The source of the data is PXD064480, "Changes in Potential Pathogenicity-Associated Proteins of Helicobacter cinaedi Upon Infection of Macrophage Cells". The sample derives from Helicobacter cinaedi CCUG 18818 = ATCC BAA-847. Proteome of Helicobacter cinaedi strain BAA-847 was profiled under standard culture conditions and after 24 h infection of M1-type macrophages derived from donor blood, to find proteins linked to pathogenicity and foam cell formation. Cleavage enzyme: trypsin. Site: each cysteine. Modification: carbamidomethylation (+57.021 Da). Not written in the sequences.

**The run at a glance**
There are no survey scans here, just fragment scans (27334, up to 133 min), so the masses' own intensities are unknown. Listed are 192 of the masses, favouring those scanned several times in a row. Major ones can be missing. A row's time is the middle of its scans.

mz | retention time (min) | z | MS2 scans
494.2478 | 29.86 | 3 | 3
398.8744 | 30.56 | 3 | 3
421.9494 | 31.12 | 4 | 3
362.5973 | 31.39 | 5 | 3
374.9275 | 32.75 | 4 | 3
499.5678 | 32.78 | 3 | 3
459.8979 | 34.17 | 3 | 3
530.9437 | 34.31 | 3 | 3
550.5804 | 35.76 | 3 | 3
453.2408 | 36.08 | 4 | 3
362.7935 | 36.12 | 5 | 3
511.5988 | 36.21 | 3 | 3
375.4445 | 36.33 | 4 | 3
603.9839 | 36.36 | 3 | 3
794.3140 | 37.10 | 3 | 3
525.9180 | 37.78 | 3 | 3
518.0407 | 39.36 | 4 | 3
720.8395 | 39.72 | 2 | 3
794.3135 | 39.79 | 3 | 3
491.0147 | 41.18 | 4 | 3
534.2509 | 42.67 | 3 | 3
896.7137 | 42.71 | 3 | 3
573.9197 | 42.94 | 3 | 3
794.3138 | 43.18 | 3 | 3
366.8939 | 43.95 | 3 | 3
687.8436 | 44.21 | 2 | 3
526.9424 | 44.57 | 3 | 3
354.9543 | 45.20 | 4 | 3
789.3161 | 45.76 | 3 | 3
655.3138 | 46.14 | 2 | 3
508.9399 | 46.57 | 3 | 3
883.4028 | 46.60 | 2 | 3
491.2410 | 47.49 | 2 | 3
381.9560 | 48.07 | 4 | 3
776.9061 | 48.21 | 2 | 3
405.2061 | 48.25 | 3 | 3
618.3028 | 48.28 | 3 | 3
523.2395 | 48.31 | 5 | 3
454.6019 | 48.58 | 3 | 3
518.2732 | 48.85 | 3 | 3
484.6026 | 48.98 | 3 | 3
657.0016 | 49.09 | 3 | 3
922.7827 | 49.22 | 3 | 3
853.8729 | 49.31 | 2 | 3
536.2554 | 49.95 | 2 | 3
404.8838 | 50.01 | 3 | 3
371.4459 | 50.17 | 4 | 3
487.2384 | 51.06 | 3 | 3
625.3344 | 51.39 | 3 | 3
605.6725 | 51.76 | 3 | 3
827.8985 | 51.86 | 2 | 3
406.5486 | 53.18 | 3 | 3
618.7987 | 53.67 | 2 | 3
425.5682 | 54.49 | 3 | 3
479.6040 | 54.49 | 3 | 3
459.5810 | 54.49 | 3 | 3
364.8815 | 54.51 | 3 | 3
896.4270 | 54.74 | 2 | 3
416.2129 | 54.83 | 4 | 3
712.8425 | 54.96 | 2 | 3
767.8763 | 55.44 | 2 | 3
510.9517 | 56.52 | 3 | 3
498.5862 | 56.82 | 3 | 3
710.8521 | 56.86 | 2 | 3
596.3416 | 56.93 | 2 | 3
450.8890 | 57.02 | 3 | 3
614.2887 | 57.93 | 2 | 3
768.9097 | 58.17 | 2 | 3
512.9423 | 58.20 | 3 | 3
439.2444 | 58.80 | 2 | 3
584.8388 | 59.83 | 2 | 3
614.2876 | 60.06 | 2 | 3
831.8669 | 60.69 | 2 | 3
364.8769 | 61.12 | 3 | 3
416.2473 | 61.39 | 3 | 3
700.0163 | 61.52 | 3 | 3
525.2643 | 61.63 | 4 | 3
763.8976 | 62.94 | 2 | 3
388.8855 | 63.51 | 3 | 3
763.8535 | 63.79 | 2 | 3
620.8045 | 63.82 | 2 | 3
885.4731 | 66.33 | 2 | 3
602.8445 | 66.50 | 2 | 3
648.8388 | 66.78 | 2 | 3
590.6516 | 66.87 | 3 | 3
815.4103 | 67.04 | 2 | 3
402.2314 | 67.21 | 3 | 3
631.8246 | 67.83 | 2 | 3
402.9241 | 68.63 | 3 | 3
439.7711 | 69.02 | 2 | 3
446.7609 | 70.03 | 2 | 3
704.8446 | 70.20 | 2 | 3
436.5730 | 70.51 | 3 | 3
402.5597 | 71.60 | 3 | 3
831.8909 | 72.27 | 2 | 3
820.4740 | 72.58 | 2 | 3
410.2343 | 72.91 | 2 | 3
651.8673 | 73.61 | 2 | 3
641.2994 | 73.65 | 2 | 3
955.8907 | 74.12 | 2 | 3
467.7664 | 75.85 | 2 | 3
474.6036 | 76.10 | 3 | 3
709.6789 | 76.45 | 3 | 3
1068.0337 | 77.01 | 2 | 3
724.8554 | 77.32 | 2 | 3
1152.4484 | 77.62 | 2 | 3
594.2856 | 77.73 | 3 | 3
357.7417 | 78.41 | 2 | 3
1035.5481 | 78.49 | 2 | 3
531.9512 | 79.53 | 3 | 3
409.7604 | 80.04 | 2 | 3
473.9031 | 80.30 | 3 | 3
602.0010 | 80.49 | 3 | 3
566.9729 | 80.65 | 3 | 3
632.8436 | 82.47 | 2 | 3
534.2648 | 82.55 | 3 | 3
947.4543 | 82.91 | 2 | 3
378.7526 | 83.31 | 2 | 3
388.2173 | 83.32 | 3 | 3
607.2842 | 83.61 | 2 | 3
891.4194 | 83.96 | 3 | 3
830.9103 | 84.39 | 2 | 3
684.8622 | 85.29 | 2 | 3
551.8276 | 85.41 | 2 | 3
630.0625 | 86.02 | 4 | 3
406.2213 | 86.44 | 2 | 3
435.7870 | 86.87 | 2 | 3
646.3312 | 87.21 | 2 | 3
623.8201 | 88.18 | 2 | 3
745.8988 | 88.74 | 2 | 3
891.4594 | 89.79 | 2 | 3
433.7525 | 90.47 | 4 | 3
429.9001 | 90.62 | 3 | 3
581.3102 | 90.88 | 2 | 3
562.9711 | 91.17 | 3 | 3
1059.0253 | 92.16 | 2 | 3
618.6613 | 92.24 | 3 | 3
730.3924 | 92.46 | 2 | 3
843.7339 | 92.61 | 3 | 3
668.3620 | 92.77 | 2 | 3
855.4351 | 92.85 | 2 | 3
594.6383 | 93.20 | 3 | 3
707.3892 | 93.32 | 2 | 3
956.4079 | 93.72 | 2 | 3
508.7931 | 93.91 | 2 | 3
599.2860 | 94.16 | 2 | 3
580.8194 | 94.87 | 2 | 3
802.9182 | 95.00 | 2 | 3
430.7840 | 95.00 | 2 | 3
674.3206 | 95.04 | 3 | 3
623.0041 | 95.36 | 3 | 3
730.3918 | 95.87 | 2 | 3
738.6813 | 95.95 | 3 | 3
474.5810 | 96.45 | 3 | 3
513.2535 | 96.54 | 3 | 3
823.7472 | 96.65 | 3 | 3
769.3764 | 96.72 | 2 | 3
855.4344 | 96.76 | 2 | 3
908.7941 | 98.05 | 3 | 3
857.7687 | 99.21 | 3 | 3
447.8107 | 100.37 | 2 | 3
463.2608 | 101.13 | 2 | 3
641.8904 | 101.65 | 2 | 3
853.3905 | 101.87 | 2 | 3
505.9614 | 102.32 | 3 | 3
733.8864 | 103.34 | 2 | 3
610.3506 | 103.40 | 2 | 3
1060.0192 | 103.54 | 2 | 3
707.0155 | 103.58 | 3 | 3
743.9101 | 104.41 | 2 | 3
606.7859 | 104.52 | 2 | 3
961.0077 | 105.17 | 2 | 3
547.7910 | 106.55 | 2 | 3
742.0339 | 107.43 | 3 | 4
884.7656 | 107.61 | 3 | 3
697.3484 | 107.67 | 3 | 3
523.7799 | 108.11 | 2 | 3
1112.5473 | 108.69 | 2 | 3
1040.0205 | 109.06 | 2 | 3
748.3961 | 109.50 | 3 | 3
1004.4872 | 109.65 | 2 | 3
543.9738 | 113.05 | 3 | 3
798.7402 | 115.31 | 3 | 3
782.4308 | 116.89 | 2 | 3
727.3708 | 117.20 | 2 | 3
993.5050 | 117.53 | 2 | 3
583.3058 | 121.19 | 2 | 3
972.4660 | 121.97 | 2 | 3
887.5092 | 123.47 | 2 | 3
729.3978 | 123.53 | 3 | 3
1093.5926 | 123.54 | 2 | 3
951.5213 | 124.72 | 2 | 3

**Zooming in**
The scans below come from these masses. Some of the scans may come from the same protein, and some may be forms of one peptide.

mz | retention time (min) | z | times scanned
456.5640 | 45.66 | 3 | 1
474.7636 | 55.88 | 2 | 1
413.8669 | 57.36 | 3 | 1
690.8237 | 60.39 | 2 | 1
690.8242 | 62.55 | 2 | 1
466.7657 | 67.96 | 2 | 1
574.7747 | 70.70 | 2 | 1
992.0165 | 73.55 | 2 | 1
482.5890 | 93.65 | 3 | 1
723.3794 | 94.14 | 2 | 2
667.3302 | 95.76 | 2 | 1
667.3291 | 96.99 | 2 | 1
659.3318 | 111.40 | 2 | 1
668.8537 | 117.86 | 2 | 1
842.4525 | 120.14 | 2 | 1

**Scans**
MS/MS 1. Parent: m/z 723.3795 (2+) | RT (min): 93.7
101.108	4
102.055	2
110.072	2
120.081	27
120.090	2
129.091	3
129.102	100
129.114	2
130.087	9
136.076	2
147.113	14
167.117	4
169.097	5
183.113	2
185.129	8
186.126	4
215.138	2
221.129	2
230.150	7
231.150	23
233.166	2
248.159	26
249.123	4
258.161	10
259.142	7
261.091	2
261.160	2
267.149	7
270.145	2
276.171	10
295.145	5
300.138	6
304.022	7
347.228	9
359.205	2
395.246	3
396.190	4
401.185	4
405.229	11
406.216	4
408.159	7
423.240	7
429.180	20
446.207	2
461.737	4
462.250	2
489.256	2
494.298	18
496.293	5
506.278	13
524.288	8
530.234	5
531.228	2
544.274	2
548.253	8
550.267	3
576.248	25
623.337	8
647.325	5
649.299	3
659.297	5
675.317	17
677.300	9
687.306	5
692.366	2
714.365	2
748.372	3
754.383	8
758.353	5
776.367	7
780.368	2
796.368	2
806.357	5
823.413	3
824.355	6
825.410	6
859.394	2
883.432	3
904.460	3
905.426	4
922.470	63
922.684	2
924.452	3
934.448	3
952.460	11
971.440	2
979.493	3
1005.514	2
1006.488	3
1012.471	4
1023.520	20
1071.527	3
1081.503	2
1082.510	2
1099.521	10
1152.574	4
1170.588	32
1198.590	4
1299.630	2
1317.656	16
Fragment assignments:
101.108 a1
102.055 immonium E
120.081 immonium F
129.102 y1-H2O
130.087 y1-NH3
147.113 y1
169.097 int PA
221.129 int FT-CO
230.150 y2-H2O
248.159 y2
249.123 int FT
258.161 b2-H2O
259.142 b2-NH3
261.091 int ME
267.149 int FF-CO
270.145 int TPA
276.171 b2
295.145 int FF
300.138 int PAM
347.228 y3
395.246 a3
396.190 int FFT
401.185 int TPAM
405.229 b3-H2O
406.216 b3-NH3
408.159 int MEF
423.240 b3
429.180 int PAME
461.737 y8++
494.298 y4
496.293 a4
506.278 b4-H2O
524.288 b4
550.267 b9++
576.248 int PAMEF
623.337 y5
675.317 int PAMEFV
692.366 b6
714.365 precursor-H2O++
754.383 y6
823.413 b7
825.410 y7
904.460 y8-H2O
922.470 y8
934.448 b8-H2O
952.460 b8
1005.514 y9-H2O
1006.488 y9-NH3
1023.520 y9
1071.527 a9
1081.503 b9-H2O
1082.510 b9-NH3
1099.521 b9
1152.574 y10-H2O
1170.588 y10
1198.590 b10
1299.630 b11
1317.656 y11
ID: KFFTPAMEFVTK 99%

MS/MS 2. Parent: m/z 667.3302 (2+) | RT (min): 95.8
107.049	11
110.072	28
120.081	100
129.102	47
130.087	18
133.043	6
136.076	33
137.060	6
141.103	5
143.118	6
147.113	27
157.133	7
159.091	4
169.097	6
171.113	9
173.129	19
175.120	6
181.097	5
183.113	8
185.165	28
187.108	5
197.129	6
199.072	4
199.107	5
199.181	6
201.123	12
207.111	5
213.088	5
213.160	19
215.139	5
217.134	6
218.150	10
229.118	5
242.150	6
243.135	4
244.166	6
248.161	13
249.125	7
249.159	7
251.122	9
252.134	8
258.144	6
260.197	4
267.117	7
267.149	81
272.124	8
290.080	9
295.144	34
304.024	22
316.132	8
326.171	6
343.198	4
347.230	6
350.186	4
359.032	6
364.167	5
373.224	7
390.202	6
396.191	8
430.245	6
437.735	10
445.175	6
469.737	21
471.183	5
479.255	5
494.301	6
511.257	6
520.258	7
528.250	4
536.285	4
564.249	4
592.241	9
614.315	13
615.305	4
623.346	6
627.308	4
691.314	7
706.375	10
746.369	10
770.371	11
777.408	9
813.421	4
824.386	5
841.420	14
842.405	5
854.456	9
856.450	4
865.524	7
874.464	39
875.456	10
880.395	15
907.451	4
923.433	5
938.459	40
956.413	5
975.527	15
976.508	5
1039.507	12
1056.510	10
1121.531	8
Compared with scan 1, this peptide measures about 112.10 Da lighter. The peaks in common include scan 1's y1, y2, y3, y4 and y5.
Fragment assignments:
120.081 immonium F
129.102 y1-H2O
130.087 y1-NH3
147.113 y1
248.161 y2
267.149 a2
295.144 b2
316.132 int PAM[+15.9949]
347.230 y3
396.191 b3
437.735 y8-CH4SO++
445.175 int PAM[+15.9949]E
469.737 y8++
494.301 y4
511.257 y9-H2O++
520.258 y9++
592.241 int PAM[+15.9949]EF
623.346 y5
691.314 int PAM[+15.9949]EFV
706.375 y6-CH4SO
770.371 y6
824.386 y7-NH3
841.420 y7
874.464 y8-CH4SO
923.433 b8-CH4SO
938.459 y8
1039.507 y9
ID: FFTPAM[+15.9949]EFVTK 99%

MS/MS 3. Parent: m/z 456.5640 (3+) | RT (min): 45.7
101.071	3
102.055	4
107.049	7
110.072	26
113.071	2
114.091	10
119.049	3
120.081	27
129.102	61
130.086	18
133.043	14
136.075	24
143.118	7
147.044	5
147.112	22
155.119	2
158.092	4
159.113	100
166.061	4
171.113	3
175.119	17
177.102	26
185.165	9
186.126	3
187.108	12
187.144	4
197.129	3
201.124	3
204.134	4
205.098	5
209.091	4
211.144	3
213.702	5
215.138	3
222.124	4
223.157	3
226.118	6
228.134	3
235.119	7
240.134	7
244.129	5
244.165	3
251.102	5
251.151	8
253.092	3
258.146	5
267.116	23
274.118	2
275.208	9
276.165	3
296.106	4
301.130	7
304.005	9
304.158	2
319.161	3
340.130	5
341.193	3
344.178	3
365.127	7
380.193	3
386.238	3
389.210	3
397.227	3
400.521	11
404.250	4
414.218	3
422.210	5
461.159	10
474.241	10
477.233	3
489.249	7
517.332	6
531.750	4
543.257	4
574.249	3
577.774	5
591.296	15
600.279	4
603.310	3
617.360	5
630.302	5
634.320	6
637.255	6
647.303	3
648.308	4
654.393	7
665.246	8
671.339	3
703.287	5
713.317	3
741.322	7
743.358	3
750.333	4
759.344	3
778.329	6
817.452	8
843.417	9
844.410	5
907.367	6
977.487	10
Fragment assignments:
102.055 immonium E
110.072 immonium H
120.081 immonium F
129.102 y1-H2O
130.086 y1-NH3
133.043 immonium C(cam)
136.075 immonium Y
147.112 y1
159.113 a2
187.108 b2
226.118 b3-H2O
244.129 b3
275.208 y2
365.127 int GFC
380.193 int HIE
386.238 y3-H2O
404.250 y3
461.159 int CYH
489.249 y7++
517.332 y4
543.257 int YHIE
591.296 y9++
654.393 y5
817.452 y6
977.487 y7
ID: SVGFCYHIEKK 99%

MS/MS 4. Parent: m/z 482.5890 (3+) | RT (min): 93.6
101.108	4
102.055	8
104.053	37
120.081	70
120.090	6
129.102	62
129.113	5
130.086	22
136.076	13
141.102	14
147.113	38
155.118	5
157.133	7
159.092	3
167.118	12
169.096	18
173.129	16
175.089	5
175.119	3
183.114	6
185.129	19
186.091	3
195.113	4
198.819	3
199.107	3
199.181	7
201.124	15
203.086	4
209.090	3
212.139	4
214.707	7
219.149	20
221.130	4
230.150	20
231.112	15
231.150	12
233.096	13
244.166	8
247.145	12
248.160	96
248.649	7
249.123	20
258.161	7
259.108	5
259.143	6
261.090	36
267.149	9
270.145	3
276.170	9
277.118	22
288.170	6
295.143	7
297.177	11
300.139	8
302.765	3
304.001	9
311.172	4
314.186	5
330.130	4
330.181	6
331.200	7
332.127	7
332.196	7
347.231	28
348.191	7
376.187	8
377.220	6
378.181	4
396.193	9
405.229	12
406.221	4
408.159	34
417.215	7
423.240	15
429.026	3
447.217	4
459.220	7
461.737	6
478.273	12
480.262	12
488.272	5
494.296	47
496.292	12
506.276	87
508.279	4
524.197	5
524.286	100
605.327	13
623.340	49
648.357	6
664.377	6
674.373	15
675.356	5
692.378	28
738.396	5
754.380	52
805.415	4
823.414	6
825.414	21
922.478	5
Same neutral mass as scan 1, in a different charge state and at about the same time. Recurring here: scan 1's y2, y3, y4, y5, y6, y7, y8 and y8++.
Fragment assignments:
101.108 a1
102.055 immonium E
104.053 immonium M
120.081 immonium F
129.102 y1-H2O
130.086 y1-NH3
141.102 int PA-CO
147.113 y1
169.096 int PA
173.129 int VT-CO
175.089 int AM-CO
183.114 int VT-H2O
199.107 int TP
201.124 int VT
203.086 int AM
219.149 int FV-CO
221.130 int FT-CO
230.150 y2-H2O
231.112 int FT-H2O
233.096 int ME-CO
247.145 int FV
248.160 y2
249.123 int FT
258.161 b2-H2O
259.108 int EF-H2O
259.143 b2-NH3
261.090 int ME
267.149 int FF-CO
270.145 int TPA
276.170 b2
277.118 int EF
295.143 int FF
300.139 int PAM
311.172 b5++
330.181 int FVT-H2O
332.127 int AME
347.231 y3
348.191 int FVT
376.187 int EFV
378.181 int FFT-H2O
396.193 int FFT
405.229 b3-H2O
408.159 int MEF
417.215 int FTPA
423.240 b3
461.737 y8++
494.296 y4
496.292 a4
506.276 b4-H2O
524.286 b4
605.327 y5-H2O
623.340 y5
664.377 a6
674.373 b6-H2O
675.356 b6-NH3
692.378 b6
754.380 y6
805.415 b7-H2O
823.414 b7
825.414 y7
922.478 y8
ID: KFFTPAMEFVTK 99%

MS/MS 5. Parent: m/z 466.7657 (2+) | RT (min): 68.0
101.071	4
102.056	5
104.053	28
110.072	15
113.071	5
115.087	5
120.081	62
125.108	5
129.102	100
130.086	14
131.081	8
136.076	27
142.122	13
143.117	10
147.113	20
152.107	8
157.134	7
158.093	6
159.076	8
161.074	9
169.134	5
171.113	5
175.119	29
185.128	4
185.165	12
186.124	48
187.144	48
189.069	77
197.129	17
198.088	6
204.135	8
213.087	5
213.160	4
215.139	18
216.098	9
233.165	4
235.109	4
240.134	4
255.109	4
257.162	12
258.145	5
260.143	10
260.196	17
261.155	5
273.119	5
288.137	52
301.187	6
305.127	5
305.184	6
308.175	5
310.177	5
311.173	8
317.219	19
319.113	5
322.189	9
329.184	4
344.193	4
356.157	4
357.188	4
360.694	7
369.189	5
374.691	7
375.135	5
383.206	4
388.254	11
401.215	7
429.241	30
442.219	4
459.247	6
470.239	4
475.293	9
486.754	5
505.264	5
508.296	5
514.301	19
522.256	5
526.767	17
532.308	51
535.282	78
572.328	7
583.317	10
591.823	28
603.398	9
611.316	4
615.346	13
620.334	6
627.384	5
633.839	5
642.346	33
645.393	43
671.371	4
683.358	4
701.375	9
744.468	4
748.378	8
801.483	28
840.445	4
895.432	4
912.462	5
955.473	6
Fragment assignments:
104.053 immonium M
161.074 a2
189.069 b2
198.088 int GSA-H2O
216.098 int GSA
257.162 int AGK
258.145 y6-NH3++
260.143 a3
260.196 y2
273.119 int GSAG
288.137 b3
317.219 y3
329.184 int LGSA
344.193 int SAGK
383.206 b4-H2O
388.254 y4
401.215 b4
475.293 y5
514.301 y6-H2O
532.308 y6
627.384 y7-H2O
645.393 y7
744.468 y8
801.483 y9
ID: MGVLGSAGKI 99%

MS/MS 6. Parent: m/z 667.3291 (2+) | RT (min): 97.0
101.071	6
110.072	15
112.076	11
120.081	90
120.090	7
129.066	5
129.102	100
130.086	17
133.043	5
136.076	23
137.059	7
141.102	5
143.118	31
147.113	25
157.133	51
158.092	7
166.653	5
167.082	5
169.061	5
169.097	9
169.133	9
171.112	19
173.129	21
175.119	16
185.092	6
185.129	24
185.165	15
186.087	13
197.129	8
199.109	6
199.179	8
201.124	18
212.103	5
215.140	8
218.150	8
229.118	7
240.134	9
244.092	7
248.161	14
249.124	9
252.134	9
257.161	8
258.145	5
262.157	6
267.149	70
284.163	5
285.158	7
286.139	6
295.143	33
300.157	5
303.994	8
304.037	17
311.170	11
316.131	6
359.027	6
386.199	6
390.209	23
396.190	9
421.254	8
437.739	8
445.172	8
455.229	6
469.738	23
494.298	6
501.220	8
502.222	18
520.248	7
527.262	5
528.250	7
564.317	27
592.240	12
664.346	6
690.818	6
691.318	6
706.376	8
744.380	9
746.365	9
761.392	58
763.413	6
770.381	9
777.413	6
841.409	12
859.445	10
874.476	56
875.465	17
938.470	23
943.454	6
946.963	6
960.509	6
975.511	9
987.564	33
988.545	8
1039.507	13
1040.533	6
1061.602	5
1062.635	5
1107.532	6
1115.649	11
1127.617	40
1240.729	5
Same precursor as scan 2. Shared peaks include that scan's y1, y2, y4, y6, y7, y8, y8++ and y9.
Fragment assignments:
120.081 immonium F
129.102 y1-H2O
130.086 y1-NH3
147.113 y1
248.161 y2
267.149 a2
295.143 b2
316.131 int PAM[+15.9949]
396.190 b3
437.739 y8-CH4SO++
445.172 int PAM[+15.9949]E
469.738 y8++
494.298 y4
592.240 int PAM[+15.9949]EF
706.376 y6-CH4SO
770.381 y6
777.413 y7-CH4SO
841.409 y7
938.470 y8
975.511 y9-CH4SO
1039.507 y9
ID: FFTPAM[+15.9949]EFVTK 99%

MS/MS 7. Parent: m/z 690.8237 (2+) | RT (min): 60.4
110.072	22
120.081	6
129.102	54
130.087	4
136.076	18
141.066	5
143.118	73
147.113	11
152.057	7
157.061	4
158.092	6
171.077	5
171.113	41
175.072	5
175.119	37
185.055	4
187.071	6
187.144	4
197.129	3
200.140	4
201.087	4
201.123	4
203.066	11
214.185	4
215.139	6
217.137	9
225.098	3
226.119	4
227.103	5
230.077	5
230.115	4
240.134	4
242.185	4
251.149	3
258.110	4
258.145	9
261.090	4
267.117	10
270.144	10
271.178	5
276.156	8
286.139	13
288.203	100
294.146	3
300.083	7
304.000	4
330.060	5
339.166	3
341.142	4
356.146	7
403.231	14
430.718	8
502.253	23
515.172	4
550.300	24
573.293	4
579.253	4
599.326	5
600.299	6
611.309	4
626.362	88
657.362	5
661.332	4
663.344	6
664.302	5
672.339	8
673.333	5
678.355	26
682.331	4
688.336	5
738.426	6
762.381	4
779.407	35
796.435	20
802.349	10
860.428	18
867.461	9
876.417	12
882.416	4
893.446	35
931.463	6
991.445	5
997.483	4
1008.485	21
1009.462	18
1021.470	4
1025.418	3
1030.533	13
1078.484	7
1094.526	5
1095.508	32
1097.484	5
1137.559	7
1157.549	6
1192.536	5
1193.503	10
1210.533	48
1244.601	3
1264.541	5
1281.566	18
Fragment assignments:
120.081 immonium F
143.118 a2
158.092 y1-NH3
171.113 b2
175.072 int N[+0.9840]S-CO
175.119 y1
185.055 int N[+0.9840]S-H2O
187.071 int AN[+0.9840]
203.066 int N[+0.9840]S
230.077 int DN
230.115 int TQ
258.145 a3
271.178 y2-NH3
286.139 b3
288.203 y2
356.146 b4-NH3
403.231 y3
550.300 y4
661.332 y5-NH3
678.355 y5
762.381 y6-NH3
779.407 y6
876.417 y7-NH3
893.446 y7
991.445 y8-NH3
1008.485 y8
1078.484 y9-NH3
1095.508 y9
1192.536 y10-H2O
1193.503 y10-NH3
1210.533 y10
1264.541 y11-NH3
1281.566 y11
ID: VAN[+0.9840]SDNTQFDLR 99%

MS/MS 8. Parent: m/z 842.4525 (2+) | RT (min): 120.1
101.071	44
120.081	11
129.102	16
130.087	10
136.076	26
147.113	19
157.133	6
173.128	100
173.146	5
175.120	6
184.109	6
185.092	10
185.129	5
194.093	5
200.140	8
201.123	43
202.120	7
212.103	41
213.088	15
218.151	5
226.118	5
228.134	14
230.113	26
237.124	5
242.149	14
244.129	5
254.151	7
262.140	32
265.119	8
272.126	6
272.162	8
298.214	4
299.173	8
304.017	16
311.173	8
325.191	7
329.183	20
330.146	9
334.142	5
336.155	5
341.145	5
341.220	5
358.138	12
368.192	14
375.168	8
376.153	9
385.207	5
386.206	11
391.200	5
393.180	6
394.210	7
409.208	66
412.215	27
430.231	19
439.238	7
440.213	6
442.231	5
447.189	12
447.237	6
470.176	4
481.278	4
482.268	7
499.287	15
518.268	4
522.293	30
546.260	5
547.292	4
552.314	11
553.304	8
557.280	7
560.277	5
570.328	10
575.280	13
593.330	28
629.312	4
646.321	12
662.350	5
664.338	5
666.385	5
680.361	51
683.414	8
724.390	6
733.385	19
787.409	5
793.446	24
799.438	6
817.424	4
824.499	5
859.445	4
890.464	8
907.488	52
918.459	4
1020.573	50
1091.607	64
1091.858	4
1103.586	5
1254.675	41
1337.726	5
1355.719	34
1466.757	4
Fragment assignments:
101.071 immonium Q
120.081 immonium F
129.102 y1-H2O
130.087 y1-NH3
136.076 immonium Y
147.113 y1
157.133 int AL-CO
173.128 a2
185.129 int AL
200.140 int LN-CO
201.123 b2
202.120 int QT-CO
212.103 int QT-H2O
228.134 int LN
230.113 int QT
237.124 int TY-CO
242.149 int LQ
244.129 y2-H2O
254.151 int LSA-H2O
262.140 y2
265.119 int TY
272.162 int LSA
299.173 int ALN
311.173 b3-H2O
329.183 b3
336.155 int TYA
341.220 int LNL
386.206 int NLSA
391.200 y3-H2O
409.208 y3
412.215 b4-H2O
430.231 b4
522.293 y4
575.280 b5-H2O
593.330 y5
646.321 b6-H2O
662.350 y6-H2O
680.361 y6
733.385 y13-H2O++
793.446 y7
890.464 y8-NH3
907.488 y8
1020.573 y9
1091.607 y10
1254.675 y11
1355.719 y12
1466.757 y13-NH3
ID: SLQTYALNLSAIFDK 99%

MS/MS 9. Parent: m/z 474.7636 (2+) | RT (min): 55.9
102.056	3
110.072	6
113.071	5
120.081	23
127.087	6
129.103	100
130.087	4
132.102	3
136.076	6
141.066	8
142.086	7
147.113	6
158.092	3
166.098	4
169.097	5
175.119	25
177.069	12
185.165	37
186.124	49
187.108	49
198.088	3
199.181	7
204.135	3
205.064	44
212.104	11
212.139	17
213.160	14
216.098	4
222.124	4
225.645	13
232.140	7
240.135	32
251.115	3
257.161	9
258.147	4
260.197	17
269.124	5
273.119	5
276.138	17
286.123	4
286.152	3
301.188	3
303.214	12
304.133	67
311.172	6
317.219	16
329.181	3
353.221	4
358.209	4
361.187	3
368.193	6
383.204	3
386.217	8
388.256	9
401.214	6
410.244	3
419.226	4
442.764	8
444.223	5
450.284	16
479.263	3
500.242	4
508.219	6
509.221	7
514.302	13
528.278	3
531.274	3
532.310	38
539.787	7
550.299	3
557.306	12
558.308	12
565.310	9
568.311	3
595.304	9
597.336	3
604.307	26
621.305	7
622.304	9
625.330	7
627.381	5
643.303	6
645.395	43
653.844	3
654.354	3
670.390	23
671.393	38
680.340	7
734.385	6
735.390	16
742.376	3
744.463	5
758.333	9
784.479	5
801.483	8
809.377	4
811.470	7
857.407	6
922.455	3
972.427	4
Compared with scan 5, this peptide measures about 16.00 Da heavier. Shared peaks include that scan's y2, y3, y4, y6, y7, y8 and y9. Moved by the same mass: scan 5's b2 to 205.064, b3 to 304.133.
Fragment assignments:
132.102 y1
141.066 b2-CH4SO
177.069 a2
198.088 int GSA-H2O
205.064 b2
216.098 int GSA
240.135 b3-CH4SO
257.161 int AGK
258.147 y6-NH3++
260.197 y2
273.119 int GSAG
276.138 a3
286.123 b3-H2O
304.133 b3
317.219 y3
329.181 int LGSA
353.221 b4-CH4SO
388.256 y4
442.764 precursor-CH4SO++
514.302 y6-H2O
532.310 y6
568.311 b7-CH4SO
625.330 b8-CH4SO
627.381 y7-H2O
645.395 y7
744.463 y8
801.483 y9
ID: M[+15.9949]GVLGSAGKI 99%

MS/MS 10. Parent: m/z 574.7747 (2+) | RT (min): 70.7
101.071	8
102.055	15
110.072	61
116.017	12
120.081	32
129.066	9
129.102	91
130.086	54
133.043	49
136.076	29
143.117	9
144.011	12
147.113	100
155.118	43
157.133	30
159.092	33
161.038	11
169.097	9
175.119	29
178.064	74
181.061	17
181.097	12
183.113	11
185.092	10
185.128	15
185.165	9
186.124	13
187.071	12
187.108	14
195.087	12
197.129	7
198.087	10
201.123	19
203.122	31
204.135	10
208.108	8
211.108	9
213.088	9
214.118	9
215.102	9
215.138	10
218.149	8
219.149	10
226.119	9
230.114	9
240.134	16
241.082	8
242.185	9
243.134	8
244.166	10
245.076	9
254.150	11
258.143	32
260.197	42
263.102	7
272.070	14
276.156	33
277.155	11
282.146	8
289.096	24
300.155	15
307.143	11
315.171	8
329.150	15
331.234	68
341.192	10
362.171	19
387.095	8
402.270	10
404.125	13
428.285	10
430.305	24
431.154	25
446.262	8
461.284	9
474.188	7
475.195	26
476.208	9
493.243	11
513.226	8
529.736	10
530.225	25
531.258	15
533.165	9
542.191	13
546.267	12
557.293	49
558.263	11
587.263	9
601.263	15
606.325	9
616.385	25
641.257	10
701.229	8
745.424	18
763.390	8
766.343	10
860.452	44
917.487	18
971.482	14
Fragment assignments:
101.071 immonium Q
102.055 immonium E
129.102 y1-H2O
130.086 y1-NH3
133.043 a1
147.113 y1
159.092 immonium W
242.185 y2-H2O
260.197 y2
272.070 b2-NH3
289.096 b2
331.234 y3
387.095 b3-NH3
404.125 b3
430.305 y4
431.154 int DEW
530.225 int DEWV
533.165 b4
616.385 y5
701.229 b5-H2O
745.424 y6
860.452 y7
971.482 y8-NH3
ID: CQDEWVALK 99%

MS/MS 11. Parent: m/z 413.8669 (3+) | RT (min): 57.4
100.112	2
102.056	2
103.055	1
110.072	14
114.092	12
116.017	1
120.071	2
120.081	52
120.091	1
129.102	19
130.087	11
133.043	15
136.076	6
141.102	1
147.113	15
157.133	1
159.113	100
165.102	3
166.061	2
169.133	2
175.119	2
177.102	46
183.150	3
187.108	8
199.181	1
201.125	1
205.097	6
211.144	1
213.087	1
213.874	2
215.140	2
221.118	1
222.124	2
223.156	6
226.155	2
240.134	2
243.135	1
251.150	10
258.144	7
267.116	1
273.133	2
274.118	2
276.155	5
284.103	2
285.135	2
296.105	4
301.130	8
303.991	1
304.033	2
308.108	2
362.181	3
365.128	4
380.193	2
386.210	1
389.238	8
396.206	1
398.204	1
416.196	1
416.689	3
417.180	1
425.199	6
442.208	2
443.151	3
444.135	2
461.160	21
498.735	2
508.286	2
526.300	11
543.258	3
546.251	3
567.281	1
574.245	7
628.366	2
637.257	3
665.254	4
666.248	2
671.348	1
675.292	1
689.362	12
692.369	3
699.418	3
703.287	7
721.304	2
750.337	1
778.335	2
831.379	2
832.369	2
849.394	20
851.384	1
Against scan 3, this peptide measures about 128.09 Da lighter. The peaks in common include scan 3's b2 and y1. Shifted by that mass: that scan's y3 to 276.155 (y2 here), y4 to 389.238 (y3 here), y5 to 526.300 (y4 here), y6 to 689.362 (y5 here), y7 to 849.394 (y6 here).
Fragment assignments:
102.056 immonium E
110.072 immonium H
120.081 immonium F
129.102 y1-H2O
130.087 y1-NH3
133.043 immonium C(cam)
136.076 immonium Y
147.113 y1
159.113 a2
177.102 int GF-CO
187.108 b2
205.097 int GF
215.140 int IE-CO
223.156 int HI-CO
243.135 int IE
251.150 int HI
258.144 y2-H2O
273.133 int YH-CO
276.155 y2
301.130 int YH
308.108 int FC
362.181 int HIE-H2O
365.128 int GFC
380.193 int HIE
389.238 y3
416.196 y6-H2O++
416.689 y6-NH3++
425.199 y6++
461.160 int CYH
498.735 y7++
508.286 y4-H2O
526.300 y4
543.258 int YHIE
574.245 int CYHI
671.348 y5-H2O
689.362 y5
831.379 y6-H2O
832.369 y6-NH3
849.394 y6
ID: SVGFCYHIEK 99%

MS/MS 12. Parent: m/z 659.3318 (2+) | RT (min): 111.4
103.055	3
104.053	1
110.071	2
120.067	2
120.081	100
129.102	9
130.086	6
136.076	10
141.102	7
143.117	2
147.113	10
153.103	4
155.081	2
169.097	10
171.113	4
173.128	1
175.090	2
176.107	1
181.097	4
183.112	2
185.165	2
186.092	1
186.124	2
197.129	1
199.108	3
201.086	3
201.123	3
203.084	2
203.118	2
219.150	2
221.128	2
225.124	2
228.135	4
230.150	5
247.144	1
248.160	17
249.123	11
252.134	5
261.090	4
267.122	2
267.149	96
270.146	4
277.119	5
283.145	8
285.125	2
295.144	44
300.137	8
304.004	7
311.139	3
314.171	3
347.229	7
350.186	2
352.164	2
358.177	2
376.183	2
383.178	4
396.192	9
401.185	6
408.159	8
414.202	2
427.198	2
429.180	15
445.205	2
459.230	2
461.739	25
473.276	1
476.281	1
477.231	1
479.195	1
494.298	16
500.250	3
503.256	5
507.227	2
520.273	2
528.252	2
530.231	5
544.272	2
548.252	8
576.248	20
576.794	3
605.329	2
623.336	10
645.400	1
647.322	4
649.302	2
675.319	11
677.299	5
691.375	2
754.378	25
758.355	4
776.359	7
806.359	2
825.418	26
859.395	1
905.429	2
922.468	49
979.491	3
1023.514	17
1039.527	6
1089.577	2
Against scan 6, the neutral mass is about 15.99 Da lighter. Recurring here: scan 6's b2, b3, y1, y2 and y4. Moved by the same mass, divided by the ion's charge: that scan's y6 to 754.378, y7 to 825.418, y8 to 922.468, y8++ to 461.739, y9 to 1023.514.
Fragment assignments:
104.053 immonium M
120.081 immonium F
129.102 y1-H2O
130.086 y1-NH3
141.102 int PA-CO
147.113 y1
169.097 int PA
171.113 int TP-CO
173.128 int VT-CO
175.090 int AM-CO
181.097 int TP-H2O
183.112 int VT-H2O
199.108 int TP
201.123 int VT
203.084 int AM
219.150 int FV-CO
221.128 int FT-CO
230.150 y2-H2O
247.144 int FV
248.160 y2
249.123 int FT
252.134 int TPA-H2O
261.090 int ME
267.149 a2
270.146 int TPA
277.119 int EF
295.144 b2
300.137 int PAM
347.229 y3
396.192 b3
401.185 int TPAM
408.159 int MEF
429.180 int PAME
461.739 y8++
476.281 y4-H2O
477.231 int EFVT
479.195 int AMEF
494.298 y4
503.256 y9-H2O++
507.227 int MEFV
576.248 int PAMEF
576.794 y10-H2O++
605.329 y5-H2O
623.336 y5
675.319 int PAMEFV
754.378 y6
806.359 b7-H2O
825.418 y7
922.468 y8
1023.514 y9
ID: FFTPAMEFVTK 99%

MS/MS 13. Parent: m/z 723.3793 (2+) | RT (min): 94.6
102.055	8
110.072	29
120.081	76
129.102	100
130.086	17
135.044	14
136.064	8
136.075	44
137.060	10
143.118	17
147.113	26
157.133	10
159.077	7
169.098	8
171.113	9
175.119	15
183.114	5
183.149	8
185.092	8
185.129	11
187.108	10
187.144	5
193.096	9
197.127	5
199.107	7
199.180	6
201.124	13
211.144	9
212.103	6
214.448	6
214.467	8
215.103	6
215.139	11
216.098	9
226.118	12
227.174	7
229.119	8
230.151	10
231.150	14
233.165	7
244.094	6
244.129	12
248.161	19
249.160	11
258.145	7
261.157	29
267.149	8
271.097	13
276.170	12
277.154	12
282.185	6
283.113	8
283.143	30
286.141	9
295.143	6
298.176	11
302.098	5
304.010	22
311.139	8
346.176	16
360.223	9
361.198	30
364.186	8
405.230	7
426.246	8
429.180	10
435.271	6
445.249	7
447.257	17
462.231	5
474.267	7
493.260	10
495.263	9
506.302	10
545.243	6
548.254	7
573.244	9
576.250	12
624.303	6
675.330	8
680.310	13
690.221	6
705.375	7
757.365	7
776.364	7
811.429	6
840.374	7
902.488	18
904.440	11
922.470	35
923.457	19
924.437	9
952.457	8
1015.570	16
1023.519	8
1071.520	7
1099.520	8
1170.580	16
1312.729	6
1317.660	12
The same precursor as scan 1. Recurring here: scan 1's b8, b9, y1, y2, y8, y9, y10 and y11.
Fragment assignments:
102.055 immonium E
120.081 immonium F
129.102 y1-H2O
130.086 y1-NH3
147.113 y1
230.151 y2-H2O
248.161 y2
276.170 b2
346.176 int FTP
405.230 b3-H2O
429.180 int PAME
576.250 int PAMEF
922.470 y8
952.457 b8
1023.519 y9
1099.520 b9
1170.580 y10
1317.660 y11
ID: KFFTPAMEFVTK 99%

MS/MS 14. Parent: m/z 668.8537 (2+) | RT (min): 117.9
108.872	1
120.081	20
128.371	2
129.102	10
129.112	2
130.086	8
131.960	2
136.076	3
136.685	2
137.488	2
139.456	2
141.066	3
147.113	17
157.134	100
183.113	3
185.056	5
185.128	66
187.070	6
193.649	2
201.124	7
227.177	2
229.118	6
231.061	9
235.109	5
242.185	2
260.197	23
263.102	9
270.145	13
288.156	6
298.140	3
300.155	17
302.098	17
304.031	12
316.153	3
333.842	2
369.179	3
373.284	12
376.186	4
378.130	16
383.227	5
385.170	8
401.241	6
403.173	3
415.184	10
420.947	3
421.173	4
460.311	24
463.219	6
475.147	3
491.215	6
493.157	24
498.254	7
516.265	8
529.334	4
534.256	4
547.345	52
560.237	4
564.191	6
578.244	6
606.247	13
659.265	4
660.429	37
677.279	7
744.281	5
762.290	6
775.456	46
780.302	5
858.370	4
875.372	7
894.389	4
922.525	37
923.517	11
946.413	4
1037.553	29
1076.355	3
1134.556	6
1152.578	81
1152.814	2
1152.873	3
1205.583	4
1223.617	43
Fragment assignments:
120.081 immonium F
129.102 y1-H2O
130.086 y1-NH3
147.113 y1
157.134 a2
183.113 int IS-H2O
185.128 b2
187.070 int AD
201.124 int IS
227.177 int LL
229.118 int DI
231.061 int DD
235.109 int DF-CO
242.185 y2-H2O
260.197 y2
263.102 int DF
270.145 int ISS-H2O
288.156 int ISS
298.140 int DIS-H2O
300.155 b3
302.098 int ADD
316.153 int DIS
373.284 y3
376.186 int FDI
378.130 int DDF
401.241 int ISSL
415.184 b4
460.311 y4
463.219 int FDIS
491.215 int DFDI
493.157 int DDFD
529.334 y5-H2O
547.345 y5
659.265 b6-H2O
660.429 y6
677.279 b6
775.456 y7
922.525 y8
946.413 b9-H2O
1037.553 y9
1152.578 y10
1223.617 y11
ID: LADDFDISSLLK 99%

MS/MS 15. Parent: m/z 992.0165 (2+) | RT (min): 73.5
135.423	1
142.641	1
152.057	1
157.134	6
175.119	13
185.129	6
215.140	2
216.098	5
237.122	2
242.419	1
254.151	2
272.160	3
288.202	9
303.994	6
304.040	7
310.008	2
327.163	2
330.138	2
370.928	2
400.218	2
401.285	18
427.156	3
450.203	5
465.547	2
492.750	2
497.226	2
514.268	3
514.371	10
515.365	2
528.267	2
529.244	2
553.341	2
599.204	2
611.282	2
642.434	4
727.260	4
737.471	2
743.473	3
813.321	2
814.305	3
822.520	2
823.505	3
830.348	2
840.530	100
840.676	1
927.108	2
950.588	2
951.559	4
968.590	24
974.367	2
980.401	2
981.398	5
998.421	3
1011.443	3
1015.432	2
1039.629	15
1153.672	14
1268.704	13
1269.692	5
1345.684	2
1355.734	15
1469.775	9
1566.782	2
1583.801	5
Fragment assignments:
157.134 a2
175.119 y1
185.129 b2
216.098 int SQ
254.151 b3-H2O
272.160 b3
288.202 y2
330.138 int SQN
400.218 b4
401.285 y3
497.226 b5-NH3
514.268 b5
514.371 y4
611.282 b6-NH3
642.434 y5
743.473 y6
813.321 b8-NH3
822.520 y7-H2O
823.505 y7-NH3
830.348 b8
840.530 y7
950.588 y8-H2O
951.559 y8-NH3
968.590 y8
998.421 b10-NH3
1015.432 b10
1039.629 y9
1153.672 y10
1268.704 y11
1355.734 y12
1469.775 y13
1566.782 y14-NH3
1583.801 y14
ID: ALSQNNSDNAQPTQIIIR 99%

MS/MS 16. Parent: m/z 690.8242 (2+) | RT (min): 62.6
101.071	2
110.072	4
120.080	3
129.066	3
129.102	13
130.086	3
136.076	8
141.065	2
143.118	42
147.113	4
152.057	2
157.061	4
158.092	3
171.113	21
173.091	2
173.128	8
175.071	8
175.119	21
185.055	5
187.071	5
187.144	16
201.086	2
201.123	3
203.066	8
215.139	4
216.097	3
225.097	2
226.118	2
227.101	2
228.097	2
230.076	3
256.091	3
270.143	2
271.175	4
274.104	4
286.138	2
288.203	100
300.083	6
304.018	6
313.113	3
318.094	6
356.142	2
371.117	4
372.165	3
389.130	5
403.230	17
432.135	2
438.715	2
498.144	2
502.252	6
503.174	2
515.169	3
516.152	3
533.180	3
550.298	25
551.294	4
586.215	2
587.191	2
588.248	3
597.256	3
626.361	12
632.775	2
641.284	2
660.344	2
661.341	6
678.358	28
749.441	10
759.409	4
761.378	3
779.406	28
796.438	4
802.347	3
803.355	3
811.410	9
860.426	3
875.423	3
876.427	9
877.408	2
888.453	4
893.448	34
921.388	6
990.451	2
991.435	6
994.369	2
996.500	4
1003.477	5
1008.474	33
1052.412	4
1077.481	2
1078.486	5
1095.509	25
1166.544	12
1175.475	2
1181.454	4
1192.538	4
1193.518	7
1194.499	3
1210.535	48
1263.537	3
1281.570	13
The same precursor as scan 7, but 2 min later. Shared peaks include scan 7's y4, y5, y6, y7, y8, y9, y10 and y11.
Fragment assignments:
101.071 immonium Q
120.080 immonium F
143.118 a2
158.092 y1-NH3
171.113 b2
175.071 int N[+0.9840]S-CO
175.119 y1
185.055 int N[+0.9840]S-H2O
187.071 int AN[+0.9840]
203.066 int N[+0.9840]S
216.097 int NT
230.076 int DN
256.091 int AN[+0.9840]S-H2O
271.175 y2-NH3
274.104 int AN[+0.9840]S
286.138 b3
288.203 y2
300.083 int N[+0.9840]SD-H2O
318.094 int N[+0.9840]SD
356.142 b4-NH3
389.130 int AN[+0.9840]SD
403.230 y3
432.135 int N[+0.9840]SDN
438.715 y7-NH3++
550.298 y4
597.256 y10-NH3++
632.775 y11-NH3++
641.284 y11++
660.344 y5-H2O
678.358 y5
779.406 y6
876.427 y7-NH3
893.448 y7
1008.474 y8
1078.486 y9-NH3
1095.509 y9
1193.518 y10-NH3
1210.535 y10
1281.570 y11
ID: VAN[+0.9840]SDNTQFDLR 99%

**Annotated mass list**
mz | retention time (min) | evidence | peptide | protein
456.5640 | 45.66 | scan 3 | SVGFCYHIEKK | prmA
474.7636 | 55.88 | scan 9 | M[+15.9949]GVLGSAGKI | fba
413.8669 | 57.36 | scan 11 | SVGFCYHIEK | prmA
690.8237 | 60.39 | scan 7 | VAN[+0.9840]SDNTQFDLR | fba
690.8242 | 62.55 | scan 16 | VAN[+0.9840]SDNTQFDLR | fba
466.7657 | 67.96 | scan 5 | MGVLGSAGKI | fba
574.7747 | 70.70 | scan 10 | CQDEWVALK | prmA
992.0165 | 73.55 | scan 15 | ALSQNNSDNAQPTQIIIR | prmA
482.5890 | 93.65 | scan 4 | KFFTPAMEFVTK | fba
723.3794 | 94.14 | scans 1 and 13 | KFFTPAMEFVTK | fba
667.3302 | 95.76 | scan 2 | FFTPAM[+15.9949]EFVTK | fba
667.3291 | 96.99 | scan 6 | FFTPAM[+15.9949]EFVTK | fba
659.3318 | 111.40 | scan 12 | FFTPAMEFVTK | fba
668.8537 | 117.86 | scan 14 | LADDFDISSLLK | prmA
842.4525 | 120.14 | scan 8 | SLQTYALNLSAIFDK | prmA

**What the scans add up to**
- Scans 1, 2, 4, 5, 6, 7, 9, 12, 13 and 16: 4 peptides of Fructose-1,6-bisphosphate aldolase, class II (fba, A0ABN0BAG8). These scans cover residues 269-292 and 298-307 of its 307 residues.
- Scans 3, 8, 10, 11, 14 and 15: 6 peptides of Ribosomal protein L11 methyltransferase (prmA, A0AAI8MLN7). These scans cover residues 74-129 and 328-336 of its 340 residues.